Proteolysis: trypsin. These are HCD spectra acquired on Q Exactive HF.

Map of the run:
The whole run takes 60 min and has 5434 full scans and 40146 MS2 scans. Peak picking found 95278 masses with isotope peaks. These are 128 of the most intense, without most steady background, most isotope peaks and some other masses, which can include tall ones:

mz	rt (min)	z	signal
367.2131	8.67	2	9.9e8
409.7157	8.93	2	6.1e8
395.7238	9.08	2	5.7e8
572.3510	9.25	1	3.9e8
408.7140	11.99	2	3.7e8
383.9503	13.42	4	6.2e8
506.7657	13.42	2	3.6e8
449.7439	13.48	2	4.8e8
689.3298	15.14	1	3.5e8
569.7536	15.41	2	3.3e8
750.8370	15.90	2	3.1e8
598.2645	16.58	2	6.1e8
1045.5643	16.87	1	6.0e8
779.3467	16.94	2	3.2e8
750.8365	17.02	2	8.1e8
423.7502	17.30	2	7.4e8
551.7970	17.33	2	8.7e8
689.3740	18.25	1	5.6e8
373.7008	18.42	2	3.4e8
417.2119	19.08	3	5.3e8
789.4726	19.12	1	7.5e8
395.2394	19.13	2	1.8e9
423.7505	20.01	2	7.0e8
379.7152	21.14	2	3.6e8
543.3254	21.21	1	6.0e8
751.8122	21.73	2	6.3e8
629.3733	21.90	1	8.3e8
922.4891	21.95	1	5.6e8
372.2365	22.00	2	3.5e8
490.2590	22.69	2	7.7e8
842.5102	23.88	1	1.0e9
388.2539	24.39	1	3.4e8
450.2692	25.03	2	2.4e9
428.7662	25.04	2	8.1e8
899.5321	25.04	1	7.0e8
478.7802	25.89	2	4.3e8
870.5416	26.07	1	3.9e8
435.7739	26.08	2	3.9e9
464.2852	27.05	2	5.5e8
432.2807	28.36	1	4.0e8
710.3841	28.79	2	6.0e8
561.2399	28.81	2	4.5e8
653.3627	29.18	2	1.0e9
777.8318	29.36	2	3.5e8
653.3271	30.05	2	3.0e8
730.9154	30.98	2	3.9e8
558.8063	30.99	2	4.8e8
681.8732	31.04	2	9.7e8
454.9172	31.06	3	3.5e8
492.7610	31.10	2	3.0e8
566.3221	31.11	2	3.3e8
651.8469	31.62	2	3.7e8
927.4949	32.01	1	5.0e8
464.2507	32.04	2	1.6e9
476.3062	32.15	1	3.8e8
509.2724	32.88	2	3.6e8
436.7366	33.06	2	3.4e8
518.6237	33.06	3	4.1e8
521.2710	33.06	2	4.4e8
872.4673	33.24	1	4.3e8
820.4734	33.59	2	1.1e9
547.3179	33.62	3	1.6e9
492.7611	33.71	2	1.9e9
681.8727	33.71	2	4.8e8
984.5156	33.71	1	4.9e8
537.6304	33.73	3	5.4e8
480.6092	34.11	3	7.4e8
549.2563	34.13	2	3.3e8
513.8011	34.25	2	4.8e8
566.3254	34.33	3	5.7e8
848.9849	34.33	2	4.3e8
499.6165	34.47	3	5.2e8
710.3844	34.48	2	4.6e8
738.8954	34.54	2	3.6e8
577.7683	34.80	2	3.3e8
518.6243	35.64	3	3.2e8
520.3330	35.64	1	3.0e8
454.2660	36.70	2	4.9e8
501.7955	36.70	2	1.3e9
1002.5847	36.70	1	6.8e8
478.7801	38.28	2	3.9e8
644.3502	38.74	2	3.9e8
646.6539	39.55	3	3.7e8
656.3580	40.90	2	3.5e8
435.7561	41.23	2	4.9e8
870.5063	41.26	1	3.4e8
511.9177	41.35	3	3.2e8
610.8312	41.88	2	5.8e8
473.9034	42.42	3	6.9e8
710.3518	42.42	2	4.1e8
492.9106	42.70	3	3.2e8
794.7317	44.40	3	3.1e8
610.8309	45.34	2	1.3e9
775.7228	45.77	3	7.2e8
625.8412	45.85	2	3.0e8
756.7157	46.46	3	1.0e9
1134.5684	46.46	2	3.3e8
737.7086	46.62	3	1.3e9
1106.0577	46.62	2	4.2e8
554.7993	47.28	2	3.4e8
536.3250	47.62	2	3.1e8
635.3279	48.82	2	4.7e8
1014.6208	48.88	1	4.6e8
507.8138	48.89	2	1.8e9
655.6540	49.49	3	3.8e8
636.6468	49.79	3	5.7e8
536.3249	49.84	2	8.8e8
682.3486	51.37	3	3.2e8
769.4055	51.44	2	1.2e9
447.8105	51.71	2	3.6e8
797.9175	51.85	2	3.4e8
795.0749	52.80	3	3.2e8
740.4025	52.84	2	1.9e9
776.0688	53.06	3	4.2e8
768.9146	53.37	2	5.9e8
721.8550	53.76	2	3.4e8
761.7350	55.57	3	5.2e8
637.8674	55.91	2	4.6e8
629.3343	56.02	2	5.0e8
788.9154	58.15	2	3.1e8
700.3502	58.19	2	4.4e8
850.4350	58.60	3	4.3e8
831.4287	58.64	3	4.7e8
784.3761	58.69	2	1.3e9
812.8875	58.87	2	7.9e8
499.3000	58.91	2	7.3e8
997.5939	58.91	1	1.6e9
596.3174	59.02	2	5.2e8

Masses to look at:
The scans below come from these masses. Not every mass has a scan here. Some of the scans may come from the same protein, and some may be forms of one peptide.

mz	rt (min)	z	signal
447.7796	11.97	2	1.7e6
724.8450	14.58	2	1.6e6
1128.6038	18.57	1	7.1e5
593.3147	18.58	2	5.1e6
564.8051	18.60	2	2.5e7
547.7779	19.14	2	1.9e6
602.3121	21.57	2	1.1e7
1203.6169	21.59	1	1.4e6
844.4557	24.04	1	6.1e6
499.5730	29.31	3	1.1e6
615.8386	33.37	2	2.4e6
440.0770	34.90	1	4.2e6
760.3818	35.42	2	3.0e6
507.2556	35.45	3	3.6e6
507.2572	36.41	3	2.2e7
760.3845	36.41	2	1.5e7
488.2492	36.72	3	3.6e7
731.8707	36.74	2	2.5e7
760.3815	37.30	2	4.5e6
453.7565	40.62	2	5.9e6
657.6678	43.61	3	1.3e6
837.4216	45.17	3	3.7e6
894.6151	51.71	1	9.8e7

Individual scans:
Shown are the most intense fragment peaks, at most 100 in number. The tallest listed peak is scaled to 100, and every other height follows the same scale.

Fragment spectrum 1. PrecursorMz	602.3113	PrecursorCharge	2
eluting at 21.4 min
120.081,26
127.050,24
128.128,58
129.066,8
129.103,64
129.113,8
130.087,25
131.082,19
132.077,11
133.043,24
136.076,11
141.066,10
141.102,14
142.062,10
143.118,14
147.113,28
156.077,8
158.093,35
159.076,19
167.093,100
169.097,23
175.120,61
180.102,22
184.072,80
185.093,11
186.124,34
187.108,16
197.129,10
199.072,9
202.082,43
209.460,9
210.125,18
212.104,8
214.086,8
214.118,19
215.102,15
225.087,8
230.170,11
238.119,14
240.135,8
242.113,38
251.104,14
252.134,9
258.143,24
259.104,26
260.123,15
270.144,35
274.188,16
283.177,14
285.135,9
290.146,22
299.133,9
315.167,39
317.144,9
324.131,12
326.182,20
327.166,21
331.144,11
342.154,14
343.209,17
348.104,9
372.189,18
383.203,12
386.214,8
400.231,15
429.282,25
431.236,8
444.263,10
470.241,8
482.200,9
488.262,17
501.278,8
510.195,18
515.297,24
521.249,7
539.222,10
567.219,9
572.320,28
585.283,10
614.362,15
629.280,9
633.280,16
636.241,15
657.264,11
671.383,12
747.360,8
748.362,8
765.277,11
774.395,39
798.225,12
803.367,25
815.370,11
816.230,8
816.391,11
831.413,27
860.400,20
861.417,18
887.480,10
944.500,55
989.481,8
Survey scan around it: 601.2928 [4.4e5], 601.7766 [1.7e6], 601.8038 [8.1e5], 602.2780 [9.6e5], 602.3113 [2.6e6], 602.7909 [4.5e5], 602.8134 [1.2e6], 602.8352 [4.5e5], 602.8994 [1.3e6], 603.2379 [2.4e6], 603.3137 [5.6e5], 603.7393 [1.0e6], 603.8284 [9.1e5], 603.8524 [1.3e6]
Peak labels:
175.120  y1
944.500  y9
774.395  y7
242.113  b2-H2O
270.144  ATP internal
158.093  y1-NH3
133.043  immonium C(cam)
515.297  y5
326.182  y3-NH3
131.082  a1
159.076  b1
861.417  b8
343.209  y3
260.123  b2
614.362  y6
331.144  GLC(+57.02) internal
887.480  y8
444.263  y4
299.133  b3-H2O
317.144  b3
252.134  ATP-H2O internal
129.113  immonium R
First choice: (+57.02)-TTGLC(+57.02)VATPAR (fairly confident)

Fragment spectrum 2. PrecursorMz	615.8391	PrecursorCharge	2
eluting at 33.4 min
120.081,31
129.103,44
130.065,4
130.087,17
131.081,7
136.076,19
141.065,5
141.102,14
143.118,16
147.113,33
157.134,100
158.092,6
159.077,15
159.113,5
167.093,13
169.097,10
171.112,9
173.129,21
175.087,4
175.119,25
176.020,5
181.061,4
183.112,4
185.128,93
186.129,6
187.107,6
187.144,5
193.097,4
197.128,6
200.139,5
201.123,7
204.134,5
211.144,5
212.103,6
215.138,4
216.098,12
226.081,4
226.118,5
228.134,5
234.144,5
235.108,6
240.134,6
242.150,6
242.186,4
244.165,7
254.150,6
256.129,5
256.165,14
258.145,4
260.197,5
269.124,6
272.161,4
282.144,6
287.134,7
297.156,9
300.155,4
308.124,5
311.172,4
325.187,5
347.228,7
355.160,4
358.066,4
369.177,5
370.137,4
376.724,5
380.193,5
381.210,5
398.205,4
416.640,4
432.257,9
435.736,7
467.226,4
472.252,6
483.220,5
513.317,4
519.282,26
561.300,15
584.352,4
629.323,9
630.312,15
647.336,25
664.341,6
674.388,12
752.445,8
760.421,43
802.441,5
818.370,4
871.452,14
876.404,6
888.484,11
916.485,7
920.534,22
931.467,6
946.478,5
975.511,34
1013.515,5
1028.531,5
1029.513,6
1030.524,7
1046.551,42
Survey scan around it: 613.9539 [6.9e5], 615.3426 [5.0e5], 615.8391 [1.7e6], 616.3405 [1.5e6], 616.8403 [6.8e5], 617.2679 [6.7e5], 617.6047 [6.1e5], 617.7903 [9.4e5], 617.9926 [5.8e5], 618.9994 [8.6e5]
Peak labels:
157.134  a2
185.128  b2
129.103  y1-H2O
760.421  y6
1046.551  y9
975.511  y8
147.113  y1
519.282  y4
647.336  y5
173.129  SL-CO internal
130.087  y1-NH3
630.312  y5-NH3
159.077  AS internal
256.165  b3
871.452  y7-NH3
216.098  SQ internal
888.484  y7
629.323  y5-H2O
435.736  y7-H2O^2
347.228  y3
201.123  SL internal
287.134  ASQ internal
131.081  AS-CO internal
1030.524  y9-NH3+i
269.124  ASQ-H2O internal
254.150  LAS-H2O internal
242.150  QL internal
1029.513  y9-NH3
260.197  y2
1028.531  y9-H2O
141.065  AS-H2O internal
325.187  b4-H2O
272.161  LAS internal
242.186  y2-H2O
183.112  SL-H2O internal
First choice: ALASQLQD(+57.02)SLK (fairly confident)

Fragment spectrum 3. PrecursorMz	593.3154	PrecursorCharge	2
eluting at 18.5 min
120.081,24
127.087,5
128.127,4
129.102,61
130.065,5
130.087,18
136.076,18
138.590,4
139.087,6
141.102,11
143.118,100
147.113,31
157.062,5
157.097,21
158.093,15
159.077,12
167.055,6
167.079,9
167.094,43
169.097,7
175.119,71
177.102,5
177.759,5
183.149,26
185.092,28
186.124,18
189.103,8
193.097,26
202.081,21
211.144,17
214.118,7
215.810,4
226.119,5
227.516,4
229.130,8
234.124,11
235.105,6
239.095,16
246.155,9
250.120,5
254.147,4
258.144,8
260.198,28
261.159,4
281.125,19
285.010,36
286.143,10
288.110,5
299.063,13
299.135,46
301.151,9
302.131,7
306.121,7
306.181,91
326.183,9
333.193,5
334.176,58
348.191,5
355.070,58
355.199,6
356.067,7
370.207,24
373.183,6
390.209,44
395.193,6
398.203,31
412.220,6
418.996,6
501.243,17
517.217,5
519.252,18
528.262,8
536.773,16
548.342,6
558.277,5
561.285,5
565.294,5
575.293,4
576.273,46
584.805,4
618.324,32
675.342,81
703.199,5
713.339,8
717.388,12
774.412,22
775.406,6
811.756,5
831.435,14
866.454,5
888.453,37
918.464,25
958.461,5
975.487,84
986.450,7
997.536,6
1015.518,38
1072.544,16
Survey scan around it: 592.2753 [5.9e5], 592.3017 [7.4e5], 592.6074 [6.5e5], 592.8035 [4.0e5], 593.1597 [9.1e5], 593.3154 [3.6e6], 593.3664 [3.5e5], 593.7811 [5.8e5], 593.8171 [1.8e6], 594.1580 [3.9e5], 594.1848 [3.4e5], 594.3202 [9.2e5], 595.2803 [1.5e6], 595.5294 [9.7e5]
Peak labels:
975.487  y9
675.342  y6
175.119  y1
576.273  y5
299.135  PSN internal
390.209  y4
888.453  y8
398.203  PSNV internal
183.149  a2
774.412  y7
281.125  PSN-H2O internal
211.144  b2
1072.544  y10
536.773  y10^2
158.093  y1-NH3
246.155  y2
301.151  SNV internal
229.130  y2-NH3
528.262  y10-NH3^2
373.183  y4-NH3
412.220  b4
395.193  b4-NH3
958.461  y9-NH3
584.805  precursor-NH3^2
First choice: LPSNVVE(+57.02)GSAR (leaning)

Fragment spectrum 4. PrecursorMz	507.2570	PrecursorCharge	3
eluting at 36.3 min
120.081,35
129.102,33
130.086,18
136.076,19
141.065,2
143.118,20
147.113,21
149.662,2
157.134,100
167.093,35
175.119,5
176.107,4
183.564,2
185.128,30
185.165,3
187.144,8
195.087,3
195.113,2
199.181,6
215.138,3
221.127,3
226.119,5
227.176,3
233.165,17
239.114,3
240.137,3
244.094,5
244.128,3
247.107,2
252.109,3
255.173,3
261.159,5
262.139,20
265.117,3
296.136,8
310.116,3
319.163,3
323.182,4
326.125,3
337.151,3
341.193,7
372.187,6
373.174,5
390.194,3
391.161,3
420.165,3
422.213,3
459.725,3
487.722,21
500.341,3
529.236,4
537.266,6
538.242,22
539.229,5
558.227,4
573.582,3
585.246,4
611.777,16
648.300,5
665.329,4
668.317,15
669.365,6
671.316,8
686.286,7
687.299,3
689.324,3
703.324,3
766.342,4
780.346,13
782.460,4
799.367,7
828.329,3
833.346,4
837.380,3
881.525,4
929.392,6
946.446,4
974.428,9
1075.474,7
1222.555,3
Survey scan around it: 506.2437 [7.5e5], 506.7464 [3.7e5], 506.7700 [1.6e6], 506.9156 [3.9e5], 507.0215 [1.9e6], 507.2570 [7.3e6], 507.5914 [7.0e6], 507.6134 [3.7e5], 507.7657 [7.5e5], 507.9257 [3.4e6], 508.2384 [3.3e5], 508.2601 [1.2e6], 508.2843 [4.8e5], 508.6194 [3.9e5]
Peak labels:
157.134  a2
120.081  immonium F
129.102  y1-H2O
185.128  b2
538.242  y8^2
147.113  y1
487.722  y7^2
262.139  y2
130.086  y1-NH3
233.165  LF-CO internal
611.777  y9^2
668.317  y10^2
780.346  y6
974.428  y7
296.136  TH(+57.02) internal
1075.474  y8
199.181  LL-CO internal
372.187  y3-H2O
537.266  y4
244.094  DQ internal
261.159  LF internal
373.174  y3-NH3
648.300  y5-NH3
529.236  y8-H2O^2
665.329  y5
558.227  FTH(+57.02)D internal
244.128  y2-H2O
227.176  LL internal
1222.555  y9
310.116  H(+57.02)D internal
390.194  y3
391.161  DQF internal
First choice: ALLFTH(+57.02)DQFQDK (leaning); alternatively ALLFTHD(+57.02)QFQDK (doubtful)
The fragments leave the site open.

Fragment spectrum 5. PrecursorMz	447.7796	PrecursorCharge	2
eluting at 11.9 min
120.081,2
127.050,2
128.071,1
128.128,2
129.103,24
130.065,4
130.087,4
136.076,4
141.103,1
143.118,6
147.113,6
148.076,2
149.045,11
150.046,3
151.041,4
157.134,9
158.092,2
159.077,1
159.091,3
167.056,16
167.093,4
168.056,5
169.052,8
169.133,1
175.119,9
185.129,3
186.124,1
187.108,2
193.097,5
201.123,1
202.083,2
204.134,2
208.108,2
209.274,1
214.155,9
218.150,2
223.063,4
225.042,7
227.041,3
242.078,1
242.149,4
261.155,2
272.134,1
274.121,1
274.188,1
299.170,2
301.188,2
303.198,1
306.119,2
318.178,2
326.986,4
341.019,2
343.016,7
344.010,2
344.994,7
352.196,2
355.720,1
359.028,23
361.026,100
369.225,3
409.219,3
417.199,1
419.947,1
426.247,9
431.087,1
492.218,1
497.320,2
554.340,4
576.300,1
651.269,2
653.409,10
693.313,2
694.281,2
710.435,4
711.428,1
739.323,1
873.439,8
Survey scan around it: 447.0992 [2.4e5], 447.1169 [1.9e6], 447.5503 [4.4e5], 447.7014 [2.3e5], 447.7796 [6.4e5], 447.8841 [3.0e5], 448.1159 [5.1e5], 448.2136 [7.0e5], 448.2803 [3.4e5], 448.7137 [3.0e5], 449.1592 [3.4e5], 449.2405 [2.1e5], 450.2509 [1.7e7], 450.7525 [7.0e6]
Peak labels:
653.409  y5
157.134  a2
214.155  a3
175.119  y1
710.435  y6
242.149  b3
554.340  y4
369.225  y3
185.129  b2
158.092  y1-NH3
352.196  y3-NH3
355.720  y6^2
First choice: AIGVK(+57.02)PPR (tentative)

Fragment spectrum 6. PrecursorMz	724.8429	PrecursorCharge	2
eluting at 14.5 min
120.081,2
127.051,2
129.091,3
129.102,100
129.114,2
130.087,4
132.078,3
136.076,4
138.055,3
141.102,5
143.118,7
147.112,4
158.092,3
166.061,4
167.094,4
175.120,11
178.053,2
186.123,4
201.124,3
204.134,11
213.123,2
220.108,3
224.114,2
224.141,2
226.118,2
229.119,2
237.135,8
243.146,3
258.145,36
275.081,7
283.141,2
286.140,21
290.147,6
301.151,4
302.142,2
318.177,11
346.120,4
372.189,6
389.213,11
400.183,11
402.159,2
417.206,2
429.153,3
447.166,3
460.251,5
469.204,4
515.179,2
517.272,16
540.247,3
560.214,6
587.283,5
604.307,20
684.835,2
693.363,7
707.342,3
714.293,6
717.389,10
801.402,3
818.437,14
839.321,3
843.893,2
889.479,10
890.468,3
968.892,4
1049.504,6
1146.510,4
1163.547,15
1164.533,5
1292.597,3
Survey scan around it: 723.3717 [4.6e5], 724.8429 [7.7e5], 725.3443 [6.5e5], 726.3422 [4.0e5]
Peak labels:
129.102  a1
258.145  a2
286.140  b2
604.307  y7
517.272  y6
1163.547  y12
818.437  y9
204.134  y2
400.183  b3
318.177  y3
389.213  y4
717.389  y8
889.479  y10
275.081  NC(+57.02) internal
714.293  b6-H2O
372.189  a3
1049.504  y11
560.214  b4
460.251  y5
587.283  y7-NH3
346.120  NC(+57.02)A internal
301.151  y3-NH3
147.112  y1
1146.510  y12-NH3
130.087  y1-NH3
186.123  y2-H2O
1292.597  y13
447.166  NC(+57.02)AT internal
201.124  LS internal
First choice: (+57.02)-VENC(+57.02)ATLSGAANGK (leaning); alternatively VE(+57.02)NC(+57.02)ATLSGAANGK (doubtful)
The fragments leave the site open.

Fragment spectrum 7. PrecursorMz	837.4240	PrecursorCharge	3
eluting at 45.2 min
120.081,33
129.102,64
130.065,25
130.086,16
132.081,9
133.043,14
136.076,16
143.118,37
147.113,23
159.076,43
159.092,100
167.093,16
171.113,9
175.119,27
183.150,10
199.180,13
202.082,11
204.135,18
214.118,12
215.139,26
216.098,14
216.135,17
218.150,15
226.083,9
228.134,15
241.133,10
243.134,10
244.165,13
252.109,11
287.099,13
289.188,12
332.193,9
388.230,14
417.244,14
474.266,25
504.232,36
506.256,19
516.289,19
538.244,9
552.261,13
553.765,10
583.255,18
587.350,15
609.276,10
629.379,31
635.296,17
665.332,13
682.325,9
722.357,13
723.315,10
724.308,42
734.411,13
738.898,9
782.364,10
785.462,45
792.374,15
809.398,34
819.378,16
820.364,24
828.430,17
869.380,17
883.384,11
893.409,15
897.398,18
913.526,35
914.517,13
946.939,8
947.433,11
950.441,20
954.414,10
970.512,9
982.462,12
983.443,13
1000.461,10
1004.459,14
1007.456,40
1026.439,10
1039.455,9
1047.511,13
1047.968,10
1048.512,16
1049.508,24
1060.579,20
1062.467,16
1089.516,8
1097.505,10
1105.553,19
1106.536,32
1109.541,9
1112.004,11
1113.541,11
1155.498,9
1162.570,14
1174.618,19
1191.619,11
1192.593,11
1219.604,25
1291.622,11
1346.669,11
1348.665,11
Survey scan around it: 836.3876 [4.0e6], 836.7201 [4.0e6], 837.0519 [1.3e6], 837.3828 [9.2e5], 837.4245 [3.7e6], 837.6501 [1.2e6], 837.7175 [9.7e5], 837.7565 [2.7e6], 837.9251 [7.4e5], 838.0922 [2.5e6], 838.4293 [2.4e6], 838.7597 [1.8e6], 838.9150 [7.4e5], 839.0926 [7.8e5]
Peak labels:
120.081  immonium F
1106.536  b12
175.119  y1
1219.604  b13
1049.508  b11
950.441  b10
516.289  y6
1105.553  y11
893.409  b9
133.043  immonium C(cam)
1191.619  a13
723.315  b7
First choice: STC(+57.02)AVFGLGGVGLSVIMGC(+57.02)KAAGAAR (doubtful)

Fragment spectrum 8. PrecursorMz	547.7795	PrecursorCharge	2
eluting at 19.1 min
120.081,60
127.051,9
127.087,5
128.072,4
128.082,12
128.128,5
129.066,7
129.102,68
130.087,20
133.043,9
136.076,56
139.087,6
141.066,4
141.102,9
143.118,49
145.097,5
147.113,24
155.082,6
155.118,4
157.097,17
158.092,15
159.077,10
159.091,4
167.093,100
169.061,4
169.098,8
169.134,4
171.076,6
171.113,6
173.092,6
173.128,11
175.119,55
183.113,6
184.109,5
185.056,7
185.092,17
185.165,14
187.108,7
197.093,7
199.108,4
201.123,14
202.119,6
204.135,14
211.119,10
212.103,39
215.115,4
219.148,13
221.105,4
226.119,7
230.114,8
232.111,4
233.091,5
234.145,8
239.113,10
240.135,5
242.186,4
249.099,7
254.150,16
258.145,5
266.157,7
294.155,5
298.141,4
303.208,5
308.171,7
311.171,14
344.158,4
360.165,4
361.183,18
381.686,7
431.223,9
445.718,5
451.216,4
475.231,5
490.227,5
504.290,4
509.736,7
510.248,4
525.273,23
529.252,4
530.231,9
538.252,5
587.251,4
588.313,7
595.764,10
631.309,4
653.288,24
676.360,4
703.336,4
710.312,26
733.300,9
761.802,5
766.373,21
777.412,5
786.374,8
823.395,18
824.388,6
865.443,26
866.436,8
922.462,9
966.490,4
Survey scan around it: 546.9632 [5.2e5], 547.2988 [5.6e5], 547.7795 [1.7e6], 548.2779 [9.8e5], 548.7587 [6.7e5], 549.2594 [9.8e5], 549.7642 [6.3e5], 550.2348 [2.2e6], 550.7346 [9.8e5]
Peak labels:
136.076  immonium Y
175.119  y1
212.103  b2-H2O
865.443  y7
653.288  y5
766.373  y6
361.183  y3
158.092  y1-NH3
311.171  b3-H2O
230.114  b2
129.066  b1
202.119  a2
490.227  y4
475.231  y8-NH3^2
344.158  y3-NH3
966.490  y8
First choice: (+57.02)-ATVIYEGER (fairly confident)

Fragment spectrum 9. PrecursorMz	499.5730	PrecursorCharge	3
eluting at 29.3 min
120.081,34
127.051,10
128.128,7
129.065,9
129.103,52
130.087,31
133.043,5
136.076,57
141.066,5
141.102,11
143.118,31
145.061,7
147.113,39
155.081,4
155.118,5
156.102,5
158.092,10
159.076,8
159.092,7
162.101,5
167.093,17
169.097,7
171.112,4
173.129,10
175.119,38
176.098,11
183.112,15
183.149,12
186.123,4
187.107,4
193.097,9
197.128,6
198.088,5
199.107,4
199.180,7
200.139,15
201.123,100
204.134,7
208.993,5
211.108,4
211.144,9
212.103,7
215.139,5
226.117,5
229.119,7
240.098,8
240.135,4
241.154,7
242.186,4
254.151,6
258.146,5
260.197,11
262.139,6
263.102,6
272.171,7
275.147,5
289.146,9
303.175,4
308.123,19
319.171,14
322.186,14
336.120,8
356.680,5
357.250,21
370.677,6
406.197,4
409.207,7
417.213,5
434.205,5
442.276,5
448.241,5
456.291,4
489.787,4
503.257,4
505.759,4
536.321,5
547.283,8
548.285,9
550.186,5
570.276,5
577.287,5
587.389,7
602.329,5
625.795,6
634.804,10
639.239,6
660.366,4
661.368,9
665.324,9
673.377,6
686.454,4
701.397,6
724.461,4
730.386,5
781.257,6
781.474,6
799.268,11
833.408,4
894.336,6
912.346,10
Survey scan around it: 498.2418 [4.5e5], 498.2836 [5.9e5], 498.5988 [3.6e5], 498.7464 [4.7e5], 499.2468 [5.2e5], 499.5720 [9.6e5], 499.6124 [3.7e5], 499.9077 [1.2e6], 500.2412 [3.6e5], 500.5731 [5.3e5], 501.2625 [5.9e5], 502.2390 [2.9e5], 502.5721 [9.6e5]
Peak labels:
201.123  a2
129.103  y1-H2O
147.113  y1
130.087  y1-NH3
357.250  y3
260.197  y2
634.804  y10^2
229.119  b2
701.397  y6
625.795  y10-H2O^2
133.043  immonium C(cam)
448.241  y7^2
570.276  y9^2
505.759  y8^2
242.186  y2-H2O
211.108  b2-H2O
First choice: DLEEDH(+57.02)AC(+57.02)IPIK (leaning); alternatively DLEED(+57.02)HAC(+57.02)IPIK (doubtful)
The fragments leave the site open.

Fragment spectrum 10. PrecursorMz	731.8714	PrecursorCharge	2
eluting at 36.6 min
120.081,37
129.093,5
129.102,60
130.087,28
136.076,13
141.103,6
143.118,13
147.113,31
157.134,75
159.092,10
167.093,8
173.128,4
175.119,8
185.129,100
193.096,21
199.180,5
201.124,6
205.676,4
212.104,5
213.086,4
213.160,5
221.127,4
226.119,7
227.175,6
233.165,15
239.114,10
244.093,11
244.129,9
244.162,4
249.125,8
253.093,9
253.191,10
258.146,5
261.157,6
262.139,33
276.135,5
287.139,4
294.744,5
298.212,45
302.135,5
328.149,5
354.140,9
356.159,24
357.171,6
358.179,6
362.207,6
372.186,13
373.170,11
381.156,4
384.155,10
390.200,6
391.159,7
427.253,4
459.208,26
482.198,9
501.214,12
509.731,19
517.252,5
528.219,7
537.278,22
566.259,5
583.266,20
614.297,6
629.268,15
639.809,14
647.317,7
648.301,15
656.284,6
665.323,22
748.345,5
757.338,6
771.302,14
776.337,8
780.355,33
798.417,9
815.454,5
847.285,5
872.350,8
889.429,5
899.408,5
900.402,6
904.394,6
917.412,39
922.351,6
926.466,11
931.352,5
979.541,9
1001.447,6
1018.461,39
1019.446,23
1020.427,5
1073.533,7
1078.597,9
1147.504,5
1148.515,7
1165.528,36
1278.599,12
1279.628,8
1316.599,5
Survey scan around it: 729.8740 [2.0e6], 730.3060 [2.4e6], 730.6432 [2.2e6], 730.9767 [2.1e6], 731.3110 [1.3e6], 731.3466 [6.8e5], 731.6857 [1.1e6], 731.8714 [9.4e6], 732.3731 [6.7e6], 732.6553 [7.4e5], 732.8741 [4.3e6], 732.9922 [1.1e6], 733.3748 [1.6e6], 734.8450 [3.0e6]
Peak labels:
185.129  b2
157.134  a2
129.102  y1-H2O
298.212  b3
1018.461  y8
917.412  y7
120.081  immonium F
1165.528  y9
262.139  y2
780.355  y6
147.113  y1
130.087  y1-NH3
459.208  y7^2
665.323  y5
537.278  b9^2
583.266  y9^2
509.731  y8^2
648.301  y5-NH3
233.165  LF-CO internal
639.809  y10^2
372.186  y3-H2O
1278.599  y10
501.214  y8-NH3^2
244.093  DQ internal
926.466  b8
373.170  y3-NH3
239.114  TH internal
354.140  THD internal
244.129  y2-H2O
482.198  THDQ internal
253.093  HD internal
798.417  b7
249.125  FT internal
1148.515  y9-NH3
1073.533  b9
391.159  DQF internal
647.317  y5-H2O
528.219  HDQF internal
227.175  LL internal
261.157  LF internal
390.200  y3
362.207  LFT internal
1001.447  y8-NH3
1147.504  y9-H2O
276.135  QF internal
899.408  y7-H2O
199.180  LL-CO internal
221.127  FT-CO internal
First choice: ALLFTHDQFQDK (confident)

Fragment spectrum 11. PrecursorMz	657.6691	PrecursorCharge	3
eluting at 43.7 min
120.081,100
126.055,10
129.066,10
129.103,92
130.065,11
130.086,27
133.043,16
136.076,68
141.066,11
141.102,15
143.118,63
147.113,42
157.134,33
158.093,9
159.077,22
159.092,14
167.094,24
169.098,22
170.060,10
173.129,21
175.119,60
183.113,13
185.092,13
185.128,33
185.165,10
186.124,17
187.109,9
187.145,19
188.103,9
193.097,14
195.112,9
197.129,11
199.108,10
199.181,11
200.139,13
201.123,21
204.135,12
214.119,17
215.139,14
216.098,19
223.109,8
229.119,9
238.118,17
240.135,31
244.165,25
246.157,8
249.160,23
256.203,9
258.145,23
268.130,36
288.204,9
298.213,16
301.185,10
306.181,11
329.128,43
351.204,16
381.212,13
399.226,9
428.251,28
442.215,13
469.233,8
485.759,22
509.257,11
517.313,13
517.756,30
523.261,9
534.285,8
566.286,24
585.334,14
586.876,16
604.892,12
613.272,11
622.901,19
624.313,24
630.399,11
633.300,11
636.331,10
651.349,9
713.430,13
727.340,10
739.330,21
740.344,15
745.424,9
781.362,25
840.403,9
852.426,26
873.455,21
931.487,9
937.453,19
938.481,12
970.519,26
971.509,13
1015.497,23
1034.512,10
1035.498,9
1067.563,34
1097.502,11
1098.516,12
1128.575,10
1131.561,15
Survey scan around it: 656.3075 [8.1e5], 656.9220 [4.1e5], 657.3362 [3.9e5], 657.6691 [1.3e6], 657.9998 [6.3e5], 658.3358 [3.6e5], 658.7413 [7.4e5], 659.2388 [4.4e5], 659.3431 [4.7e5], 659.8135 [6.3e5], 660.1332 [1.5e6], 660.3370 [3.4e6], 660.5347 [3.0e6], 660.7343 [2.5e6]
Peak labels:
136.076  immonium Y
175.119  y1
268.130  b2-H2O
1067.563  y10-CH4SO
517.756  y9^2
970.519  y9-CH4SO
566.286  y10^2
258.145  a2
159.077  a1
485.759  y9-CH4SO^2
873.455  y8-CH4SO
937.453  y8
133.043  immonium C(cam)
1131.561  y10
381.212  b3-H2O
727.340  b6
636.331  precursor-CH4SO^3
1034.512  y9
840.403  y7
158.093  y1-NH3
399.226  b3
469.233  y8^2
534.285  y10-CH4SO^2
246.157  y2
First choice: E(+57.02)VIPAC(+57.02)LPPPNYM(+15.99)VAAR (tentative); alternatively (+57.02)-EVIPAC(+57.02)LPPPNYM(+15.99)VAAR (doubtful)
The fragments leave the site open.

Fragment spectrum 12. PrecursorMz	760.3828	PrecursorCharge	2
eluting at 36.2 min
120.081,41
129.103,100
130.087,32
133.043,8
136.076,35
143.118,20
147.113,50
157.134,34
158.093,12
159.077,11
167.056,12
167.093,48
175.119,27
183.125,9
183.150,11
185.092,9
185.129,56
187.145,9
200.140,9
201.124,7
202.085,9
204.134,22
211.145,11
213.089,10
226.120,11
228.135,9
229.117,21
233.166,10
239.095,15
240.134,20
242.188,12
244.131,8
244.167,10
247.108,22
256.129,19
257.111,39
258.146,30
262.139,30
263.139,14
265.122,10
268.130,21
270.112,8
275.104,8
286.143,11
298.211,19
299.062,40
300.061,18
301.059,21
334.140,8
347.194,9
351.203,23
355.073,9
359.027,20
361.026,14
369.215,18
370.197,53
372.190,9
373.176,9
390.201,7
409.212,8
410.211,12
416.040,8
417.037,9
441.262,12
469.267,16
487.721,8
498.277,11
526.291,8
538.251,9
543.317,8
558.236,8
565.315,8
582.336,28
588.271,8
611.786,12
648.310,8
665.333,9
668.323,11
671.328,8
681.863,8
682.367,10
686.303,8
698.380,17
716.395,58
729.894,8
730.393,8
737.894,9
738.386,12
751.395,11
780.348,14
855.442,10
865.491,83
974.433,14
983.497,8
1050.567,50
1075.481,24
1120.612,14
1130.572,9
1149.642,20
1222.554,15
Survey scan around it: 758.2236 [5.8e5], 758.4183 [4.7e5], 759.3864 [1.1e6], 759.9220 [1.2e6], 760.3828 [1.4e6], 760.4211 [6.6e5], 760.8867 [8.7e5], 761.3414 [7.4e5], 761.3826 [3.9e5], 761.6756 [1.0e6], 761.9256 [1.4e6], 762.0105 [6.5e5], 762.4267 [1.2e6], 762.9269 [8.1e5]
Relative to scan 10, the neutral mass is about 57.02 Da heavier. The peaks in common include that scan's b2, b3, y1, y2, y3, y5 and y6. Shifted by that mass, divided by the ion's charge: that scan's b7 to 855.442, b8 to 983.497, b9 to 1130.572, y7 to 974.433, y7^2 to 487.721.
Peak labels:
129.103  y1-H2O
185.129  b2
147.113  y1
120.081  immonium F
157.134  a2
130.087  y1-NH3
262.139  y2
1075.481  y8
298.211  b3
1222.554  y9
780.348  y6
974.433  y7
611.786  y9^2
668.323  y10^2
855.442  b7
665.333  y5
373.176  y3-NH3
1130.572  b9
372.190  y3-H2O
538.251  y8^2
648.310  y5-NH3
983.497  b8
558.236  FTH(+57.02)D internal
487.721  y7^2
244.131  y2-H2O
390.201  y3
First choice: ALLFTH(+57.02)DQFQDK (leaning)

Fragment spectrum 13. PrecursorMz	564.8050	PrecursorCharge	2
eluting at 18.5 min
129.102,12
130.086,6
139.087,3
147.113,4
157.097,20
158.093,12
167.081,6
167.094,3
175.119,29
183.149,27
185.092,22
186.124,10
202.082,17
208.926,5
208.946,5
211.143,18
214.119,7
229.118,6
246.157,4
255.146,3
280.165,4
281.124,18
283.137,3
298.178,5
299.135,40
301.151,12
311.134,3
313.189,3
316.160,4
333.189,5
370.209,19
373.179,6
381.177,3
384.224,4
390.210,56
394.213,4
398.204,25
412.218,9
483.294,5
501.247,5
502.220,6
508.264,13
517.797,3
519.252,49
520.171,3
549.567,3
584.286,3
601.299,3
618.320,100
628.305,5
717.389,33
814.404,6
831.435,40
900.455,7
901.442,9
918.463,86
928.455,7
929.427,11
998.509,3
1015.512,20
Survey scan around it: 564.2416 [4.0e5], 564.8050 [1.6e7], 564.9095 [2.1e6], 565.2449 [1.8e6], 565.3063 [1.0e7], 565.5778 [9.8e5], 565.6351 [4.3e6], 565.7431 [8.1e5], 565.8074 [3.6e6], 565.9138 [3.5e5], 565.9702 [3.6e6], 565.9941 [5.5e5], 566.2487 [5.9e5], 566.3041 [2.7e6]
Peak labels:
618.320  y6
918.463  y9
390.210  y4
519.252  y5
831.435  y8
299.135  PSN internal
717.389  y7
175.119  y1
183.149  a2
398.204  PSNV internal
185.092  PS internal
157.097  PS-CO internal
1015.512  y10
281.124  PSN-H2O internal
211.143  b2
202.082  SN internal
508.264  y10^2
158.093  y1-NH3
301.151  y6-NH3^2
186.124  NV-CO internal
412.218  b4
901.442  y9-NH3
900.455  y9-H2O
214.119  NV internal
373.179  y4-NH3
502.220  y5-NH3
167.081  PS-H2O internal
814.404  y8-NH3
229.118  VE internal
501.247  y5-H2O
298.178  b3
333.189  y3
316.160  y3-NH3
246.157  y2
280.165  b3-H2O
394.213  b4-H2O
384.224  a4
313.189  NVV internal
601.299  y6-NH3
First choice: LPSNVVEGSAR (confident)

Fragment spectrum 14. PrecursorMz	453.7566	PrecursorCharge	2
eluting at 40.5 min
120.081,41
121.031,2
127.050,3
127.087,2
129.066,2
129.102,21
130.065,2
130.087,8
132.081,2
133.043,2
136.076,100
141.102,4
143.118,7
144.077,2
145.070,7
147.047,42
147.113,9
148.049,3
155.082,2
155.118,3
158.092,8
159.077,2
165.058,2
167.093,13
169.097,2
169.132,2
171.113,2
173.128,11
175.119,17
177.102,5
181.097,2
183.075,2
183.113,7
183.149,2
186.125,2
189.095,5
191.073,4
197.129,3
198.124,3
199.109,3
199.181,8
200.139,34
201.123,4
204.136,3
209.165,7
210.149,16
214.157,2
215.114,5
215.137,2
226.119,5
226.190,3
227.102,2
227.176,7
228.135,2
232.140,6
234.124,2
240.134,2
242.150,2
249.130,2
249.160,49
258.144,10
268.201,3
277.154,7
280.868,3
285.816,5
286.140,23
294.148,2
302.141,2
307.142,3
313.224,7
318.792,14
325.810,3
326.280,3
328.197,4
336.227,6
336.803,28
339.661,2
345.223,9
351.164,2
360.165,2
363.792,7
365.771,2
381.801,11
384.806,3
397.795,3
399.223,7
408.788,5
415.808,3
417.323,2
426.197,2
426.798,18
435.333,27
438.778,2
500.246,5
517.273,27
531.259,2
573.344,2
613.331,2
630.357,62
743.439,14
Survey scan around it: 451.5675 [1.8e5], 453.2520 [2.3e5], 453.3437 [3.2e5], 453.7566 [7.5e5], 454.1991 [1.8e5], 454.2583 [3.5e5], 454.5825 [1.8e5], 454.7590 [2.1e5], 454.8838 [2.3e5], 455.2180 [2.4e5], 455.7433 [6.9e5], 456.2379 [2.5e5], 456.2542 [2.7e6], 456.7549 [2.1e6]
Peak labels:
136.076  immonium Y
630.357  y5
249.160  a2
517.273  y4
175.119  y1
743.439  y6
345.223  y3
158.092  y1-NH3
277.154  b2
399.223  LLD(+57.02) internal
232.140  y2
500.246  y4-NH3
215.114  y2-NH3
328.197  y3-NH3
613.331  y5-NH3
First choice: YLLD(+57.02)IGR (fairly confident)

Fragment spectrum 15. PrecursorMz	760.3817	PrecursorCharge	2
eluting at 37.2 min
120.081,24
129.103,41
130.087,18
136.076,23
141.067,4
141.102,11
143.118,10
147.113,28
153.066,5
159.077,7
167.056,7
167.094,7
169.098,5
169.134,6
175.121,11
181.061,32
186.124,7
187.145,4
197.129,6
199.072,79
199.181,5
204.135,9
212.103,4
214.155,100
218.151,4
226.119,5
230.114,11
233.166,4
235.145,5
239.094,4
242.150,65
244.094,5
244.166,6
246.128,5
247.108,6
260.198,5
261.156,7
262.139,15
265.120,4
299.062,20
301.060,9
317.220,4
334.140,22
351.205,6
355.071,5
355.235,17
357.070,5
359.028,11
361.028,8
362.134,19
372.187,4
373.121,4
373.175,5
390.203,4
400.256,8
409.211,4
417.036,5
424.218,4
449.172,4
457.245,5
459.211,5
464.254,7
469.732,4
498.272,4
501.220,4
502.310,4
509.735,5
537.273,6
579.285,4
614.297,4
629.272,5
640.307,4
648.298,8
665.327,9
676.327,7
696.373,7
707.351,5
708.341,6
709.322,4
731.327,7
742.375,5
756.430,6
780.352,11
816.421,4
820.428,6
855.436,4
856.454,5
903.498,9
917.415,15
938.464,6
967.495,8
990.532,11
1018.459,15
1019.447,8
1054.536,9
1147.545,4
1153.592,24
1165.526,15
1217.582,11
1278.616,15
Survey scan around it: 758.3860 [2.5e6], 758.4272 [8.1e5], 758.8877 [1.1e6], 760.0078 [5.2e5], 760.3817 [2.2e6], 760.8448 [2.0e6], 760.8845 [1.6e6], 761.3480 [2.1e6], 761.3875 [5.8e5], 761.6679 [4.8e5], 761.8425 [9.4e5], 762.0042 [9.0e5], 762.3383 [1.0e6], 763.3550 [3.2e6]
Compared with scan 10, the neutral mass is about 57.02 Da heavier. Recurring here: that scan's y5, y6, y7, y7^2, y8, y8^2, y9 and y10. Moved by the same mass: scan 10's b2 to 242.150, b3 to 355.235, b7 to 855.436.
Peak labels:
214.155  a2
242.150  b2
129.103  y1-H2O
147.113  y1
120.081  immonium F
130.087  y1-NH3
355.235  b3
1018.459  y8
1278.616  y10
1165.526  y9
917.415  y7
262.139  y2
780.352  y6
665.327  y5
648.298  y5-NH3
537.273  y4
459.211  y7^2
373.175  y3-NH3
509.735  y8^2
855.436  b7
502.310  b4
390.203  y3
372.187  y3-H2O
501.220  y8-NH3^2
First choice: (+57.02)-ALLFTHDQFQDK (leaning)

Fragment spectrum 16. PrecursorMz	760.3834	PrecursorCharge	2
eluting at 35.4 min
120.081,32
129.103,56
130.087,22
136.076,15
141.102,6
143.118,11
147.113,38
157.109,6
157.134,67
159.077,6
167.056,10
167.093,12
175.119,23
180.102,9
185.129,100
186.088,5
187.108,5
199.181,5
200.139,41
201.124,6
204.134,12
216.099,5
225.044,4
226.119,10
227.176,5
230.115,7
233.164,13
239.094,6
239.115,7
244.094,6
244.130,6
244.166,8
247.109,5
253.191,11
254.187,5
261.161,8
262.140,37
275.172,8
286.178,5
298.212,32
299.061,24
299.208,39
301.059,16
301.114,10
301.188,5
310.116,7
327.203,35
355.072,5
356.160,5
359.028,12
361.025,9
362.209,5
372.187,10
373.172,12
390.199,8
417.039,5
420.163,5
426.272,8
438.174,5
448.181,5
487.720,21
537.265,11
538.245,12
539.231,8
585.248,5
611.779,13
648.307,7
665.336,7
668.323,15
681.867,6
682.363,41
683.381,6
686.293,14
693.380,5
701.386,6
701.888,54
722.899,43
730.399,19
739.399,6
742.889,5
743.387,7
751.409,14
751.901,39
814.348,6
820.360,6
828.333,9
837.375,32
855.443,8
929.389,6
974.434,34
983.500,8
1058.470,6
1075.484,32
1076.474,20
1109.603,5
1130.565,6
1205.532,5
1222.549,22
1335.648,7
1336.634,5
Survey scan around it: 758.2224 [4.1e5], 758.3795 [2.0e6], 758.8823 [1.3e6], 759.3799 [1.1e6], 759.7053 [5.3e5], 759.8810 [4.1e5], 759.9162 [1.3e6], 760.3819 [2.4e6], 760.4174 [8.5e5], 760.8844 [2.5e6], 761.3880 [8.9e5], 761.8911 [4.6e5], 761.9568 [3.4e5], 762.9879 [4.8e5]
Compared with scan 10, the neutral mass is about 57.02 Da heavier. Recurring here: that scan's b2, b3, y1, y2 and y3. Shifted by that mass: that scan's b7 to 855.443, b8 to 983.500, b9 to 1130.565, y6 to 837.375, y7 to 974.434.
Peak labels:
185.129  b2
157.134  a2
129.103  y1-H2O
147.113  y1
262.140  y2
974.434  y7
298.212  b3
837.375  y6
1075.484  y8
120.081  immonium F
130.087  y1-NH3
1222.549  y9
487.720  y7^2
668.323  y10^2
233.164  LF-CO internal
611.779  y9^2
373.172  y3-NH3
538.245  y8^2
537.265  y4
372.187  y3-H2O
301.114  D(+57.02)Q internal
390.199  y3
855.443  b7
983.500  b8
261.161  LF internal
310.116  HD(+57.02) internal
1335.648  y10
239.115  TH internal
648.307  y5-NH3
244.130  y2-H2O
683.381  b6
244.094  QD internal
1130.565  b9
227.176  LL internal
199.181  LL-CO internal
1205.532  y9-NH3
448.181  D(+57.02)QF internal
438.174  HD(+57.02)Q internal
362.209  LFT internal
216.099  QD-CO internal
First choice: ALLFTHD(+57.02)QFQDK (fairly confident)

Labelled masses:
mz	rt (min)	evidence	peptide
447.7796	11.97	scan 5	AIGVK(+57.02)PPR (uncertain)
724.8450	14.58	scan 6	(+57.02)-VENC(+57.02)ATLSGAANGK (site uncertain)
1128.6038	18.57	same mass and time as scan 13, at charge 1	LPSNVVEGSAR
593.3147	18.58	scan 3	LPSNVVE(+57.02)GSAR (uncertain)
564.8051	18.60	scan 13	LPSNVVEGSAR
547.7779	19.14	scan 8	(+57.02)-ATVIYEGER
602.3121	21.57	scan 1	(+57.02)-TTGLC(+57.02)VATPAR
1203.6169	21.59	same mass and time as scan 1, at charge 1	(+57.02)-TTGLC(+57.02)VATPAR
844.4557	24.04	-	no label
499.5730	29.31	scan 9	DLEEDH(+57.02)AC(+57.02)IPIK (uncertain)
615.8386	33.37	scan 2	ALASQLQD(+57.02)SLK
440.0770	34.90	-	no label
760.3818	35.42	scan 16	ALLFTHD(+57.02)QFQDK
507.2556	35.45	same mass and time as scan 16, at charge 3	ALLFTHD(+57.02)QFQDK
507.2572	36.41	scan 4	ALLFTH(+57.02)DQFQDK (uncertain)
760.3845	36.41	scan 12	ALLFTH(+57.02)DQFQDK (uncertain)
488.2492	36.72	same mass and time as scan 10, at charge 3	ALLFTHDQFQDK
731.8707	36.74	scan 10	ALLFTHDQFQDK
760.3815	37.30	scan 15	(+57.02)-ALLFTHDQFQDK (uncertain)
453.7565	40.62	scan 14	YLLD(+57.02)IGR
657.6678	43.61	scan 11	E(+57.02)VIPAC(+57.02)LPPPNYM(+15.99)VAAR (uncertain)
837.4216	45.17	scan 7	STC(+57.02)AVFGLGGVGLSVIMGC(+57.02)KAAGAAR (only a guess)
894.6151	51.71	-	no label